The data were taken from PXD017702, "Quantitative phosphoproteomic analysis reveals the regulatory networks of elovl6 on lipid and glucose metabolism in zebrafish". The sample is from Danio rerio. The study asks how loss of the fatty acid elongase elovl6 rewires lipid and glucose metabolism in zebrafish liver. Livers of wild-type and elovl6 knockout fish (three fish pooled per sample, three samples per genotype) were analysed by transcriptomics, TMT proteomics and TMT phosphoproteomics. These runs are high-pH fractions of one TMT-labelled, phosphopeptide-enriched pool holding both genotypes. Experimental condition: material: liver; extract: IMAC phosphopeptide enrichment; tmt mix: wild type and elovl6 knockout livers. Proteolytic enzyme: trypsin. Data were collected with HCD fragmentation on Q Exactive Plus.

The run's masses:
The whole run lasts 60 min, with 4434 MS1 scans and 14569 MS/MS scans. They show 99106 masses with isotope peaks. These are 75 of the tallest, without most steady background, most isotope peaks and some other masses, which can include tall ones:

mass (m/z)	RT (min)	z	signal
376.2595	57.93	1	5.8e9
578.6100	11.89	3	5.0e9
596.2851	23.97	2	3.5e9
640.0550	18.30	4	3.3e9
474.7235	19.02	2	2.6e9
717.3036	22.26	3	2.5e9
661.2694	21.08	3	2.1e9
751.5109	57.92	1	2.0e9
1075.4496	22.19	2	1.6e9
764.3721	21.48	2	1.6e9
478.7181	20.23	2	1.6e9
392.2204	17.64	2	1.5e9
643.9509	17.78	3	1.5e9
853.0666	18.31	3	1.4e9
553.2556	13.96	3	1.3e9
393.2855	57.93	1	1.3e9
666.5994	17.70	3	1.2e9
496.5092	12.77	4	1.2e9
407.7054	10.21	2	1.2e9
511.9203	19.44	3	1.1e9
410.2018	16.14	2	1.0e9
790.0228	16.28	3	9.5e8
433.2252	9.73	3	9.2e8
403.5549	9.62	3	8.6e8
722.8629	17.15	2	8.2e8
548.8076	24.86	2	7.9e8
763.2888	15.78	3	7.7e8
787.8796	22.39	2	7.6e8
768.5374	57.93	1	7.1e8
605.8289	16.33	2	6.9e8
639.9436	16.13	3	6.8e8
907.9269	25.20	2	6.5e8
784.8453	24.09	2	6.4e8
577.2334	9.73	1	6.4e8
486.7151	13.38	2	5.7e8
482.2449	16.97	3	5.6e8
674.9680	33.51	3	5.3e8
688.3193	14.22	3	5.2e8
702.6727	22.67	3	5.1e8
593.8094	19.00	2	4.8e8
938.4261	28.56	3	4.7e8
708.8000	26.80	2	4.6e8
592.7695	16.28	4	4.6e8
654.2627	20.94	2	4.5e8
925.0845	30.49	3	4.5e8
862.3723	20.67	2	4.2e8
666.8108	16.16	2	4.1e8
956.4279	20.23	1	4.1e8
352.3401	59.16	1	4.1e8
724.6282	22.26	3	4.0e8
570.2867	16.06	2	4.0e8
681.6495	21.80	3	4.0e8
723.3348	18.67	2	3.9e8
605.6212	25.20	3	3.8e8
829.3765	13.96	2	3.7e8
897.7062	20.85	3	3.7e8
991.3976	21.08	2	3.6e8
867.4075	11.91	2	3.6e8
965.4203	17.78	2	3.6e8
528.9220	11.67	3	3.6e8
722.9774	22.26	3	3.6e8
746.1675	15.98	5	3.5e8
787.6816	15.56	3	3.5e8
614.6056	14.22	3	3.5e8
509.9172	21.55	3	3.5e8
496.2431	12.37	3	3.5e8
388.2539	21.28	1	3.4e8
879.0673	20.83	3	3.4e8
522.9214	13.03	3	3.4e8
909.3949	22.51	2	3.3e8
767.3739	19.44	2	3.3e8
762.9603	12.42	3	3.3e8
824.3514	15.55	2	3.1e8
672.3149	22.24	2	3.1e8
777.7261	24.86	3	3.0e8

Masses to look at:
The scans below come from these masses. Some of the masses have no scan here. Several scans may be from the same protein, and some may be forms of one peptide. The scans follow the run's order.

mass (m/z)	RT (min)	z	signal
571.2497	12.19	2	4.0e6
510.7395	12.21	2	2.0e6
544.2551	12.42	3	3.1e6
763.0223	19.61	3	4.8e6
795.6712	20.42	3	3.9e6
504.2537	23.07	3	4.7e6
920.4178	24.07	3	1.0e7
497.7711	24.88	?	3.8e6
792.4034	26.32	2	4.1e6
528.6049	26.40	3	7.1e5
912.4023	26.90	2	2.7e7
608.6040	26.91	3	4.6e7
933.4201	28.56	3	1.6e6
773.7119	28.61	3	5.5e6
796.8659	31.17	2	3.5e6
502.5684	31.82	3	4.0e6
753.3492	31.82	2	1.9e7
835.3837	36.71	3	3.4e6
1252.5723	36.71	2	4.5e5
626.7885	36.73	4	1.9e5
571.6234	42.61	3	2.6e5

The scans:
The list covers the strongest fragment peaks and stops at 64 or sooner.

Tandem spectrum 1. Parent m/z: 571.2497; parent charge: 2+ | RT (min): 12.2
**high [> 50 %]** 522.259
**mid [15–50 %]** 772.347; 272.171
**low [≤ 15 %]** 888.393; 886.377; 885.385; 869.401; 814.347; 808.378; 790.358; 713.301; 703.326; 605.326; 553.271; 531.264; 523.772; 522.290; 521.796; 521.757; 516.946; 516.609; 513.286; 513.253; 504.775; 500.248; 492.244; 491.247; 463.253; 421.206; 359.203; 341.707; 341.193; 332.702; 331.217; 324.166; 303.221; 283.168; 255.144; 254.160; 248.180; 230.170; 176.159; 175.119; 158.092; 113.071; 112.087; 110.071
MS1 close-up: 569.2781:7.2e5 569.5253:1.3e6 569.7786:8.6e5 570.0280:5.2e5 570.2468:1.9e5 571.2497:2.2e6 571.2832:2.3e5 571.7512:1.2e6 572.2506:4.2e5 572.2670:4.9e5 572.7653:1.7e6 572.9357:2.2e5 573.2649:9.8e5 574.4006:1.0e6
Peaks accounted for:
- imm. R-NH3, 112.087
- y(1)-NH3, 158.092
- y(1), 175.119
- cleaved tag, 230.170
- y(2)-H2O, 254.160
- y(2)-NH3, 255.144
- y(2), 272.171
- a(1), 303.221
- b(1), 331.217
- y(3)-H3PO4, 341.193
- a(2), 463.253
- b(2), 491.247
- precursor-H3PO4++, 522.259
- y(5)-H3PO4, 553.271
- b(4), 703.326
- y(6)-H3PO4, 713.301
- b(5)-H3PO4, 772.347
- b(6)-H3PO4, 869.401
Leading candidate: [TMT6plex]-TC[Carbamidomethyl]PDS[Phospho]PR
Confidence: 99%
Other possibilities: none found

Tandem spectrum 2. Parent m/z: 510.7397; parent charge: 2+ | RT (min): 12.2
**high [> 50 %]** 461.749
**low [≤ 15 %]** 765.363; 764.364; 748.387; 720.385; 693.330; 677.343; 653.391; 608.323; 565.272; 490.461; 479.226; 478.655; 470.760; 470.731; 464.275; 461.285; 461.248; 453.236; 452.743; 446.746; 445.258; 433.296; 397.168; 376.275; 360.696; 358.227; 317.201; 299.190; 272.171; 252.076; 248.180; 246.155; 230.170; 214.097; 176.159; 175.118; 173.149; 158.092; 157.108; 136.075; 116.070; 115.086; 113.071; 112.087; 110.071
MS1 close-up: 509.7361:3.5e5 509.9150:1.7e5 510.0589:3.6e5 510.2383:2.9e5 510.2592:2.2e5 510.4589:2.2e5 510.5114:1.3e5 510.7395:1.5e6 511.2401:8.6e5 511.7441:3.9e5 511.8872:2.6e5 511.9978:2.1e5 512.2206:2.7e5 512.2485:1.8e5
Peaks accounted for:
- imm. R-NH3, 112.087
- y(1)-H2O, 157.108
- y(1)-NH3, 158.092
- y(1), 175.118
- cleaved tag, 230.170
- y(2), 246.155
- precursor-H3PO4++, 461.749
- b(2), 464.275
- b(5)-H3PO4, 677.343
- b(6)-H3PO4, 748.387
Leading candidate: [TMT6plex]-FSGS[Phospho]SAR
Confidence: 25%
Other possibilities: [TMT6plex]-FSGSS[Phospho]AR (20%); anything else (55%)
Same sequence; the site is what is uncertain.

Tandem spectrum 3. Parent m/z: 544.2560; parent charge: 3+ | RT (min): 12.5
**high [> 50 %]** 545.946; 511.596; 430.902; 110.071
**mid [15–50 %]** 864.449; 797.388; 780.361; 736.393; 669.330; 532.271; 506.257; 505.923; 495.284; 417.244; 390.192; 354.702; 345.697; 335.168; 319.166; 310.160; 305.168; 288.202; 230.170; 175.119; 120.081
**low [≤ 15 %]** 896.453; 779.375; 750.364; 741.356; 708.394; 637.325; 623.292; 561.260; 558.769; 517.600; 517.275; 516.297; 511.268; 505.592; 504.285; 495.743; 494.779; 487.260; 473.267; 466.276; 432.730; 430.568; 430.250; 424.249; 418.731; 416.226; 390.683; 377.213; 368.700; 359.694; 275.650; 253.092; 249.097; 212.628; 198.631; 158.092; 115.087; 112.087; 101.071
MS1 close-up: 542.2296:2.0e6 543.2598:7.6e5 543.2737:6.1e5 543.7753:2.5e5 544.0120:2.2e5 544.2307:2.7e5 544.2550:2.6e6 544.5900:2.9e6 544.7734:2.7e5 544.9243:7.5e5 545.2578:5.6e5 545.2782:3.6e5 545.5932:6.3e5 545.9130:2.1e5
Peaks accounted for:
- imm. Q, 101.071
- imm. H, 110.071
- imm. R-NH3, 112.087
- y(1)-NH3, 158.092
- y(1), 175.119
- b(2)++, 212.628
- cleaved tag, 230.170
- int(HD), 253.092
- b(4)-H3PO4++, 275.650
- y(2), 288.202
- b(5)-H3PO4++, 319.166
- y(5)++, 335.168
- b(6)-H3PO4++, 368.700
- y(6)-H2O++, 390.192
- y(6)-NH3++, 390.683
- y(3), 417.244
- b(2), 424.249
- b(7)-H3PO4++, 432.730
- precursor-H3PO4+++, 511.596
- y(4), 532.271
- b(9)-H3PO4++, 558.769
- b(10)-H3PO4++, 623.292
- b(5)-H3PO4, 637.325
- y(5), 669.330
- b(6)-H3PO4, 736.393
- y(6)-H2O, 779.375
- y(6)-NH3, 780.361
- y(6), 797.388
- b(7)-H3PO4, 864.449
- y(7), 896.453
Leading candidate: [TMT6plex]-GHGS[Phospho]SVQHDELR
Confidence: 65%
Other possibilities: [TMT6plex]-GHGSS[Phospho]VQHDELR (30%)
Same sequence; the site is what is uncertain.

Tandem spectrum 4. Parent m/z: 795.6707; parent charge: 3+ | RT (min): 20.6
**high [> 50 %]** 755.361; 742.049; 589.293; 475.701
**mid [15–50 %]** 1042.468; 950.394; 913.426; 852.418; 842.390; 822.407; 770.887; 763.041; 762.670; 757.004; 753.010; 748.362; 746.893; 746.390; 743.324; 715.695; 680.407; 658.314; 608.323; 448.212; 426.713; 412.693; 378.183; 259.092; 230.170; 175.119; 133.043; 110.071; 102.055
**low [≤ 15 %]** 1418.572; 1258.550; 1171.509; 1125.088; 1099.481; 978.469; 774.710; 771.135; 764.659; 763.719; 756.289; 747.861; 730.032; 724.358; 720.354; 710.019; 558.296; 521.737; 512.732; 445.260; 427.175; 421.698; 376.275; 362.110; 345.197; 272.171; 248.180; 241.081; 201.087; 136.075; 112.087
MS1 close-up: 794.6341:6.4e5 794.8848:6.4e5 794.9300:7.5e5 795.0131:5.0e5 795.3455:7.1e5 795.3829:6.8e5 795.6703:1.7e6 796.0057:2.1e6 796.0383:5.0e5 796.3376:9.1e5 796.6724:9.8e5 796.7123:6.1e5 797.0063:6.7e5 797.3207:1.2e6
Peaks accounted for: -
Leading candidate: unidentified

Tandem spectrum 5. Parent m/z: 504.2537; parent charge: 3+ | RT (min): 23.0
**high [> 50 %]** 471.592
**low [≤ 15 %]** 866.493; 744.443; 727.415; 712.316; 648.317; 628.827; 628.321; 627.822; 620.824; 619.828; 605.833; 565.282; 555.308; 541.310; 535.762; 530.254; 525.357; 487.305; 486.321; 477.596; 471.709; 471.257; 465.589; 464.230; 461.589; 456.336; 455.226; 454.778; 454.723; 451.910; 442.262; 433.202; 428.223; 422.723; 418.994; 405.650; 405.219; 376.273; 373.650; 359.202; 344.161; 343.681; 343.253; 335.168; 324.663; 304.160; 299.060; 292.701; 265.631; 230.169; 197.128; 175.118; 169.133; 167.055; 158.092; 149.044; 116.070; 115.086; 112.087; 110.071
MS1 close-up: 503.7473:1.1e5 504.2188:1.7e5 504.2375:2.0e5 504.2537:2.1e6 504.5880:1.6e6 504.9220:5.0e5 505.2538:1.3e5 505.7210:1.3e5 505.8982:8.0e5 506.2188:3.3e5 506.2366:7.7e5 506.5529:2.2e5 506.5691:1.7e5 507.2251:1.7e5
Peaks accounted for:
- imm. R-NH3, 112.087
- y(1)-NH3, 158.092
- y(1), 175.118
- cleaved tag, 230.169
- y(4)++, 265.631
- y(2), 304.160
- y(5)-NH3++, 335.168
- b(1), 343.253
- y(5)++, 343.681
- y(3), 433.202
- b(6)-H3PO4++, 442.262
- b(2), 456.336
- precursor-H3PO4+++, 471.592
- b(3)-H3PO4, 525.357
- y(4), 530.254
- y(9)-H3PO4++, 535.762
- b(8)-H3PO4++, 555.308
- b(9)-H3PO4++, 619.828
- b(5)-H3PO4, 727.415
Leading candidate: [TMT6plex]-LLS[Phospho]SDRPEER
Confidence: 75%
Other possibilities: [TMT6plex]-LLSS[Phospho]DRPEER (25%)
Same sequence; the site is what is uncertain.

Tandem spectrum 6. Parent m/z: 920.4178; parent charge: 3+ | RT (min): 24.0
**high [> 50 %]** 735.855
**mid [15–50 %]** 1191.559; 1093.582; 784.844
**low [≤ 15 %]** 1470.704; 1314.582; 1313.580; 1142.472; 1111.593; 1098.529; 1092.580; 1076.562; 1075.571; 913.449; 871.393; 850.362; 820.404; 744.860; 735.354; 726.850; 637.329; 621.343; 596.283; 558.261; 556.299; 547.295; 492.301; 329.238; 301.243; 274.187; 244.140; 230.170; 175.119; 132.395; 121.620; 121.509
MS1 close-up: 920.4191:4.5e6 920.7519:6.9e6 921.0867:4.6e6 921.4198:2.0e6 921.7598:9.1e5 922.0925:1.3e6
Peaks accounted for:
- y(1), 175.119
- cleaved tag, 230.170
- b(3), 621.343
- b(8), 1191.559
Leading candidate: [TMT6plex]-IYDPTNEEDDM[Oxidation]VEMEEERLR picked at isotope +1
Confidence: 35%
Other possibilities: [TMT6plex]-IYDPTNEEDDMVEM[Oxidation]EEERLR picked at isotope +1 (25%); anything else (40%)
Same sequence; the site is what is uncertain.

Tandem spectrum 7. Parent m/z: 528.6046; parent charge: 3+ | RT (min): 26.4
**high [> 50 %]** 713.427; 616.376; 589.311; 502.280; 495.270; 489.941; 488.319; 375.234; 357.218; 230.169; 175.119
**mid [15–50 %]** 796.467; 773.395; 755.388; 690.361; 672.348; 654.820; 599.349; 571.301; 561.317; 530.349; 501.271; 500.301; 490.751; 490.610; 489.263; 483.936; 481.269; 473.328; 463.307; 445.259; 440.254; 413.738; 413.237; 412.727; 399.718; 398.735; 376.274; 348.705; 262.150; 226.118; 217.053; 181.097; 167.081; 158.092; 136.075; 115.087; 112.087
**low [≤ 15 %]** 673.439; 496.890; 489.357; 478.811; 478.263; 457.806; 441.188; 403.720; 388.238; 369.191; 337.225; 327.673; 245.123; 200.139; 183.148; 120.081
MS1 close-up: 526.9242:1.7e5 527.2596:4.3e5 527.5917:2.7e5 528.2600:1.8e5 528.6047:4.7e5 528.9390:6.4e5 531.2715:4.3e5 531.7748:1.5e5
Peaks accounted for:
- imm. R-NH3, 112.087
- y(1)-NH3, 158.092
- y(1), 175.119
- int(PQ), 226.118
- cleaved tag, 230.169
- y(2)-NH3, 245.123
- y(2), 262.150
- y(6)-NH3++, 348.705
- y(6)++, 357.218
- y(3), 375.234
- b(2), 388.238
- y(7)-H3PO4++, 398.735
- b(3), 445.259
- y(4), 488.319
- b(4), 502.280
- a(5), 561.317
- b(5)-H2O, 571.301
- b(5), 589.311
- y(5)-NH3, 599.349
- y(5), 616.376
- b(6)-H2O, 672.348
- b(6), 690.361
- y(6), 713.427
- b(7)-H3PO4, 773.395
- y(7)-H3PO4, 796.467
Leading candidate: [TMT6plex]-ASGGSTT[Phospho]PQILSR
Confidence: 99%
Other possibilities: none found

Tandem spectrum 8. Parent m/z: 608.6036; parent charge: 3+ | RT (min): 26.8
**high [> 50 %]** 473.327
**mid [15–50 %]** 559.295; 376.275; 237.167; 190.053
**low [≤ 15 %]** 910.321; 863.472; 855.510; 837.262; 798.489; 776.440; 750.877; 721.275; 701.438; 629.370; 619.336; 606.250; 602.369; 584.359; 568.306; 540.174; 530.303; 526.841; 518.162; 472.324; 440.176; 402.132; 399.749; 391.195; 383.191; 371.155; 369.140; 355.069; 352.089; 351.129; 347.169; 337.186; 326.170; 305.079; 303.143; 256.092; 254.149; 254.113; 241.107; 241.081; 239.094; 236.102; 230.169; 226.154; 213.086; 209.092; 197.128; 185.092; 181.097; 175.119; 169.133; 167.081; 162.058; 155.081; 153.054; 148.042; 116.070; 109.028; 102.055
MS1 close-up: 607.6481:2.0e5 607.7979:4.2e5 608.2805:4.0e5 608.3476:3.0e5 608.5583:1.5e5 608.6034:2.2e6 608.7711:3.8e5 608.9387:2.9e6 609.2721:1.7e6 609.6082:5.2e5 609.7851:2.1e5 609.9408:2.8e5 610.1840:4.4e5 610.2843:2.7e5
Peaks accounted for:
- imm. E, 102.055
- int(GP), 155.081
- a(1), 162.058
- int(PS-H2O), 167.081
- int(PV-CO), 169.133
- int(PS), 185.092
- b(1), 190.053
- int(PV), 197.128
- int(DP), 213.086
- cleaved tag, 230.169
- y(2)++, 237.167
- b(2)-CH4SO, 241.081
- int(GPV), 254.149
- b(2), 305.079
- int(PVE), 326.170
- int(PSS[Phospho]), 352.089
- int(PSEG), 371.155
- y(1), 376.275
- int(EGPV), 383.191
- y(5)++, 399.749
- b(3), 402.132
- y(2), 473.327
- y(3)-H2O, 584.359
- y(3), 602.369
- y(10)-H3PO4++, 619.336
- y(4), 701.438
- y(5), 798.489
- y(6), 855.510
Leading candidate: [Acetyl]-M[Oxidation]DPSS[Phospho]PSEGPVEPK[TMT6plex]
Confidence: 80%
Other possibilities: [Acetyl]-M[Oxidation]DPSSPS[Phospho]EGPVEPK[TMT6plex] (15%)
Same sequence; the site is what is uncertain.

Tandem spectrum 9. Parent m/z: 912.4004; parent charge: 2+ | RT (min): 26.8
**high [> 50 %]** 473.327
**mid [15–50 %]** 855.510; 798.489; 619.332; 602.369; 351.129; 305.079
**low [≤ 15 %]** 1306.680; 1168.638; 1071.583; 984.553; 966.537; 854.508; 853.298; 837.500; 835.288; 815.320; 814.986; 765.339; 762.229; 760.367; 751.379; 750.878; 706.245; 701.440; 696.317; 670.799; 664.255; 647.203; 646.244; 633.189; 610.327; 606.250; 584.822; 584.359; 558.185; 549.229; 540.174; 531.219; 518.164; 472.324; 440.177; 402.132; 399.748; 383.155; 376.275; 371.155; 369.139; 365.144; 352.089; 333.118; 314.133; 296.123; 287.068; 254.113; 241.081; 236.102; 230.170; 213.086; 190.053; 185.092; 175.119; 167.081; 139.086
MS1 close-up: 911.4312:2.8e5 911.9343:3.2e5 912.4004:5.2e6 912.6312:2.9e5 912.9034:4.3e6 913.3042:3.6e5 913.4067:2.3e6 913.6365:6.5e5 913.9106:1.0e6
Peaks accounted for:
- int(PS-H2O), 167.081
- int(PS), 185.092
- b(1), 190.053
- int(DP), 213.086
- cleaved tag, 230.170
- b(2)-CH4SO, 241.081
- b(2)-H2O, 287.068
- int(PSE-H2O), 296.123
- b(2), 305.079
- int(PSE), 314.133
- int(PSS[Phospho]), 352.089
- int(PSEG), 371.155
- y(1), 376.275
- b(3), 402.132
- y(2), 473.327
- b(5)-H3PO4, 558.185
- y(3)-H2O, 584.359
- y(9)++, 584.822
- y(3), 602.369
- y(10)-H3PO4++, 619.332
- y(4), 701.440
- y(12)++, 760.367
- y(5), 798.489
- y(6)-H2O, 837.500
- y(6), 855.510
- y(7)-H2O, 966.537
- y(7), 984.553
- y(8), 1071.583
- y(9), 1168.638
Leading candidate: [Acetyl]-M[Oxidation]DPSS[Phospho]PSEGPVEPK[TMT6plex]
Confidence: 90%
Other possibilities: [Acetyl]-M[Oxidation]DPS[Phospho]SPSEGPVEPK[TMT6plex] (5%)
Same sequence; the site is what is uncertain.

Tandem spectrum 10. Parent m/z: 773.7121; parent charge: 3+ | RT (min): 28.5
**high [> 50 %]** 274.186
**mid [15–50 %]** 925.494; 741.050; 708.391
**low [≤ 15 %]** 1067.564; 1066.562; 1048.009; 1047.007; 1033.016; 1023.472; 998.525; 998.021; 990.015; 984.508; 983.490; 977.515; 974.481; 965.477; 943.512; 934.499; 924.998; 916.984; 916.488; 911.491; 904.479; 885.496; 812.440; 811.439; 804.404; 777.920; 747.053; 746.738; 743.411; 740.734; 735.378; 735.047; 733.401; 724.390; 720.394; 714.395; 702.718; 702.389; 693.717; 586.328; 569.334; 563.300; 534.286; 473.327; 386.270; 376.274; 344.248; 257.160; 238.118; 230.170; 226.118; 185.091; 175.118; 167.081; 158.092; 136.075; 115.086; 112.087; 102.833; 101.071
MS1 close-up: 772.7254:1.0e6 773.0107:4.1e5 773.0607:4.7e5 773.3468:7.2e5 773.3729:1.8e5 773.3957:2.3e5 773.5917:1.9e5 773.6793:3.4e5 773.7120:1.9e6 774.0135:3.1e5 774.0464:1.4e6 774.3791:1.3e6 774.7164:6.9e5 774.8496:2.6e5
Peaks accounted for:
- imm. Q, 101.071
- imm. R-NH3, 112.087
- y(1)-NH3, 158.092
- y(1), 175.118
- int(PQ), 226.118
- cleaved tag, 230.170
- y(2)-NH3, 257.160
- y(2), 274.186
- b(1), 386.270
- b(3)-H3PO4, 569.334
- precursor-H3PO4+++, 741.050
- y(13)++, 743.411
- y(14)-H3PO4++, 777.920
- y(8), 911.491
- b(15)-H3PO4++, 974.481
- b(15)++, 1023.472
Leading candidate: [TMT6plex]-RNS[Phospho]S[Phospho]FTAVRPQPVTDVR
Confidence: 75%
Other possibilities: [TMT6plex]-RNS[Phospho]SFT[Phospho]AVRPQPVTDVR (10%); anything else (15%)
Same sequence; the site is what is uncertain.

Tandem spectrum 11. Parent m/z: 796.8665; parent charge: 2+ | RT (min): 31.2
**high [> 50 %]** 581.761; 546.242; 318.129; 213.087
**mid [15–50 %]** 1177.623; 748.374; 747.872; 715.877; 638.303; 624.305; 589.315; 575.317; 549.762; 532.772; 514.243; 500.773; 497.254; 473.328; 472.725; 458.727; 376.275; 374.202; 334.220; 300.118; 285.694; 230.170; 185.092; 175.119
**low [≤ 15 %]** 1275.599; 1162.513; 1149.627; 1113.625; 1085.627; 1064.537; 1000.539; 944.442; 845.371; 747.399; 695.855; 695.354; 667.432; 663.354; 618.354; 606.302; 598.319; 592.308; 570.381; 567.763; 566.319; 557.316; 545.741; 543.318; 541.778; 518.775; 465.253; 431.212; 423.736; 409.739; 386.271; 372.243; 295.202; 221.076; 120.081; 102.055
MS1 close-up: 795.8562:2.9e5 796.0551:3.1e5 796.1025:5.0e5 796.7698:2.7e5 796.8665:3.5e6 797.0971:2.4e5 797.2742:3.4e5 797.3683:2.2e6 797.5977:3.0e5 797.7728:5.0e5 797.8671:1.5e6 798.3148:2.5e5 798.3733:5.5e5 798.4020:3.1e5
Peaks accounted for:
- imm. E, 102.055
- int(PD-CO), 185.092
- int(PD), 213.087
- y(2), 221.076
- cleaved tag, 230.170
- y(3)-H2O, 300.118
- y(3), 318.129
- b(1), 386.271
- b(5)-H3PO4++, 423.736
- y(4), 431.212
- b(5)++, 472.725
- b(6)-H3PO4++, 497.254
- b(7)-H3PO4++, 532.772
- b(6)++, 546.242
- b(7)++, 581.761
- b(8)-H3PO4++, 589.315
- b(3)-H3PO4, 618.354
- b(8)++, 638.303
- b(10)-H3PO4++, 695.354
- b(10)-H3PO4++ isotope, 695.855
- b(4)-H3PO4, 747.399
- precursor-H3PO4++, 747.872
- precursor-H3PO4++ isotope, 748.374
- b(4), 845.371
- b(5), 944.442
- b(7)-H3PO4, 1064.537
- b(7), 1162.513
- b(8)-H3PO4, 1177.623
- b(8), 1275.599
Leading candidate: [TMT6plex]-RYS[Phospho]EVM[Oxidation]ALPDS
Confidence: 99%
Other possibilities: none found

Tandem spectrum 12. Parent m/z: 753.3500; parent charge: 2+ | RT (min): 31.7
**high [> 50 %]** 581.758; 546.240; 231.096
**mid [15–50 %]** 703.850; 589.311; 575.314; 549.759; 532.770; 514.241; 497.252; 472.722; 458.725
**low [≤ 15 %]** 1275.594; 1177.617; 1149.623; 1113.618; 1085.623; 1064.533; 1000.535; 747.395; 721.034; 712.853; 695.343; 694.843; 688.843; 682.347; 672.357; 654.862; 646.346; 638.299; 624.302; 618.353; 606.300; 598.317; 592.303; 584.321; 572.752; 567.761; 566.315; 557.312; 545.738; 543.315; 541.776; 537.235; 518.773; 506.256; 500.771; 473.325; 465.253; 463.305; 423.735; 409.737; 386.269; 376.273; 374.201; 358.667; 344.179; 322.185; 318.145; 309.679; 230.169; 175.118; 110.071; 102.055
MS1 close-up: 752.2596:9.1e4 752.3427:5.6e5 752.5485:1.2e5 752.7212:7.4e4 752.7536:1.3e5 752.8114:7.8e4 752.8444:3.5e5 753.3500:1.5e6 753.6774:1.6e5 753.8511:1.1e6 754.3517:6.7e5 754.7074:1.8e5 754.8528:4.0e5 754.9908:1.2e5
Compared with scan 11, the neutral mass is about 87.03 Da lighter. The peaks in common include scan 11's b(1), b(5)++, b(6)++, b(7)++, b(8) and b(8)++. Shifted by that mass: that scan's y(3) to 231.096 (y(2) here), y(4) to 344.179 (y(3) here).
Peaks accounted for:
- imm. E, 102.055
- cleaved tag, 230.169
- y(2), 231.096
- int(VM[Oxidation]A), 318.145
- y(3), 344.179
- b(1), 386.269
- b(5)-H3PO4++, 423.735
- b(5)++, 472.722
- b(6)-H3PO4++, 497.252
- b(7)-H3PO4++, 532.770
- b(6)-H2O++, 537.235
- b(6)++, 546.240
- b(7)-H2O++, 572.752
- b(7)++, 581.758
- b(8)-H3PO4++, 589.311
- b(3)-H3PO4, 618.353
- b(8)++, 638.299
- b(4)-H3PO4, 747.395
- b(7)-H3PO4, 1064.533
- b(8)-H3PO4, 1177.617
- b(8), 1275.594
Leading candidate: [TMT6plex]-RYS[Phospho]EVM[Oxidation]ALPD
Confidence: 99%
Other possibilities: none found

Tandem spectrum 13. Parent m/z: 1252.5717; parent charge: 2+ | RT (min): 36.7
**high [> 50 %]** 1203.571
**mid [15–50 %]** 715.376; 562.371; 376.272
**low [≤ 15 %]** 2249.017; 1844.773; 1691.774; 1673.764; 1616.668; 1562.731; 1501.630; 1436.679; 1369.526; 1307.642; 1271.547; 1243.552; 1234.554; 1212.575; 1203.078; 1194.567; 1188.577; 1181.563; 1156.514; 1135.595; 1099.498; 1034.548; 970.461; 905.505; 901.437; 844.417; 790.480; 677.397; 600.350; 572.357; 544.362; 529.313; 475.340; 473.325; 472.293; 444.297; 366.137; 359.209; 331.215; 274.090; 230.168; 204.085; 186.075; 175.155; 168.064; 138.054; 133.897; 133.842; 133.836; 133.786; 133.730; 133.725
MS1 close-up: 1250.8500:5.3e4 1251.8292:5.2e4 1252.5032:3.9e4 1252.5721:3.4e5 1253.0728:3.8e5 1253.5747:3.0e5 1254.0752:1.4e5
Peaks accounted for:
- cleaved tag, 230.168
- a(1), 331.215
- b(1), 359.209
- y(1), 376.272
- a(2), 444.297
- b(2), 472.293
- y(2), 475.340
- b(3), 529.313
- y(3)-H2O, 544.362
- y(3), 562.371
- a(4), 572.357
- b(4), 600.350
- y(4), 677.397
- b(5), 715.376
- y(5), 790.480
- b(6), 844.417
- b(7), 901.437
- y(6), 905.505
- b(8)-H3PO4, 970.461
- y(7), 1034.548
- b(9)-H3PO4, 1099.498
- y(8), 1135.595
- b(10)-H3PO4, 1156.514
- precursor-H3PO4++, 1203.571
- precursor-H2O++, 1243.552
- b(11)-H3PO4, 1271.547
- y(10), 1307.642
- b(11), 1369.526
- y(11), 1436.679
- b(13)-H3PO4, 1501.630
- y(13)-H3PO4, 1562.731
- b(14)-H3PO4, 1616.668
- y(14)-H3PO4, 1691.774
- b(16)-H3PO4, 1844.773
Leading candidate: [TMT6plex]-ELGADEGS[Phospho]EGDTEDLDSVK[TMT6plex]
Confidence: 99%
Other possibilities: none found

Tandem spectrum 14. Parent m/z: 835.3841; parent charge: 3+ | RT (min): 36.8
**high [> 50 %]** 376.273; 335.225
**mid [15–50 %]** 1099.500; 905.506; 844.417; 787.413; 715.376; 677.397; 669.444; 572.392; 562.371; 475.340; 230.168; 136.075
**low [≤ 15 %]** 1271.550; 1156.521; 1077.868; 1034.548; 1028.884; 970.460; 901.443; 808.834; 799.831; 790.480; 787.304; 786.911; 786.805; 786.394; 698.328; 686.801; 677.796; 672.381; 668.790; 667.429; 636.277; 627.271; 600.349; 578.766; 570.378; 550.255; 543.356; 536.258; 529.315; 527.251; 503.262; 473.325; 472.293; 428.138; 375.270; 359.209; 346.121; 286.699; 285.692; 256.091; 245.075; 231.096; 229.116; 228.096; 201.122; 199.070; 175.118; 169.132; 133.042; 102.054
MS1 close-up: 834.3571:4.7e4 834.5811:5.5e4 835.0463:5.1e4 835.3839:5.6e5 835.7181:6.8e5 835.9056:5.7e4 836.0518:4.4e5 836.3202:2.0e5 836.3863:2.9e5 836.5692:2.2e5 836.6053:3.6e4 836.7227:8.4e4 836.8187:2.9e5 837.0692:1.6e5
Same neutral mass as scan 13, at another charge and at about the same time. The peaks in common include scan 13's b(7), y(1), y(2), y(3), y(4), y(5), y(6) and y(7).
Peaks accounted for:
- imm. E, 102.054
- int(DL-CO), 201.122
- int(DL), 229.116
- cleaved tag, 230.168
- int(TE), 231.096
- int(DE), 245.075
- int(DTE), 346.121
- b(1), 359.209
- y(1), 376.273
- b(2), 472.293
- y(2), 475.340
- b(3), 529.315
- y(3), 562.371
- b(4), 600.349
- y(4), 677.397
- b(5), 715.376
- y(5), 790.480
- b(6), 844.417
- b(7), 901.443
- y(6), 905.506
- b(8)-H3PO4, 970.460
- y(7), 1034.548
- b(9)-H3PO4, 1099.500
- b(10)-H3PO4, 1156.521
- b(11)-H3PO4, 1271.550
Leading candidate: [TMT6plex]-ELGADEGS[Phospho]EGDTEDLDSVK[TMT6plex]
Confidence: 99%
Other possibilities: none found

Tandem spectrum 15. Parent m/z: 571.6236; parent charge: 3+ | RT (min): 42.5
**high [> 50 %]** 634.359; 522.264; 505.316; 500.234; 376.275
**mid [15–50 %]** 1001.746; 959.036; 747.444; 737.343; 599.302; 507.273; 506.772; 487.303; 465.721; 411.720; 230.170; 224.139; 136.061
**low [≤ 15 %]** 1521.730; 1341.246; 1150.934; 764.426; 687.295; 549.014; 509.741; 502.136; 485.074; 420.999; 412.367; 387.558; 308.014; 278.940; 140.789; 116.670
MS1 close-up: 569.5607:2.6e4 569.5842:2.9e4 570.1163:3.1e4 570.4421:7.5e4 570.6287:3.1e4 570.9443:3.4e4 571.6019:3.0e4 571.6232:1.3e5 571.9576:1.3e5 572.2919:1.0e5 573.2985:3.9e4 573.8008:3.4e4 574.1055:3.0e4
Peaks accounted for: -
Leading candidate: none found

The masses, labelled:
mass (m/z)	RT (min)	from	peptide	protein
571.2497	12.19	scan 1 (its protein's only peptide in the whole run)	[TMT6plex]-TC[Carbamidomethyl]PDS[Phospho]PR	arhgef9b (rests on one peptide)
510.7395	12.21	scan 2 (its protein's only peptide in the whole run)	[TMT6plex]-FSGS[Phospho]SAR (only a guess)	lrrfip1b, if the peptide is right (rests on one peptide)
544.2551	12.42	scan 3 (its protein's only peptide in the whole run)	[TMT6plex]-GHGS[Phospho]SVQHDELR (site uncertain)	taf7 (rests on one peptide)
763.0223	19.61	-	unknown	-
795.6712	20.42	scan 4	unknown	-
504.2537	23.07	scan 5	[TMT6plex]-LLS[Phospho]SDRPEER (site uncertain)	akap9
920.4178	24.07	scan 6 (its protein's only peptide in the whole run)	[TMT6plex]-IYDPTNEEDDM[Oxidation]VEMEEERLR picked at isotope +1 (only a guess)	nucb2a, if the peptide is right (rests on one peptide)
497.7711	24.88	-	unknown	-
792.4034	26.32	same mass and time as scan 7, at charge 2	[TMT6plex]-ASGGSTT[Phospho]PQILSR	akap9
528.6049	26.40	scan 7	[TMT6plex]-ASGGSTT[Phospho]PQILSR	akap9
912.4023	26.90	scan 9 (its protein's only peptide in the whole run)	[Acetyl]-M[Oxidation]DPSS[Phospho]PSEGPVEPK[TMT6plex] (site uncertain)	ppp1r1b (rests on one peptide)
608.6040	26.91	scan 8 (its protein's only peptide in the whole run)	[Acetyl]-M[Oxidation]DPSS[Phospho]PSEGPVEPK[TMT6plex] (site uncertain)	ppp1r1b (rests on one peptide)
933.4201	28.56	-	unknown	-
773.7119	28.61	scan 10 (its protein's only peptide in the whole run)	[TMT6plex]-RNS[Phospho]S[Phospho]FTAVRPQPVTDVR (site uncertain)	sh3pxd2a (rests on one peptide)
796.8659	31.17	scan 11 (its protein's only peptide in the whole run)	[TMT6plex]-RYS[Phospho]EVM[Oxidation]ALPDS	pklr (rests on one peptide)
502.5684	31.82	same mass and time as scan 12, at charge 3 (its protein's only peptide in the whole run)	[TMT6plex]-RYS[Phospho]EVM[Oxidation]ALPD	pklr (rests on one peptide)
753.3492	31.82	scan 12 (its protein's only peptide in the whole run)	[TMT6plex]-RYS[Phospho]EVM[Oxidation]ALPD	pklr (rests on one peptide)
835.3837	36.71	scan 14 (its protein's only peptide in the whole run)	[TMT6plex]-ELGADEGS[Phospho]EGDTEDLDSVK[TMT6plex]	fam167b (rests on one peptide)
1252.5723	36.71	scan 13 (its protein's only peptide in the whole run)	[TMT6plex]-ELGADEGS[Phospho]EGDTEDLDSVK[TMT6plex]	fam167b (rests on one peptide)
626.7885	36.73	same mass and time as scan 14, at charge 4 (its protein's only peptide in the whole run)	[TMT6plex]-ELGADEGS[Phospho]EGDTEDLDSVK[TMT6plex]	fam167b (rests on one peptide)
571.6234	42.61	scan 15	unknown	-

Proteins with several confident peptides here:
- Scans 5 and 7: 2 peptides of A-kinase anchor protein 9 isoform X1 (akap9, A0AC58HZH7). These scans cover residues 2929-2938 and 3653-3665 of its 3772 residues.
- Scans 11 and 12: 2 peptides of Pyruvate kinase (pklr, Q7SXK3). These scans cover residues 7-17 of its 538 residues.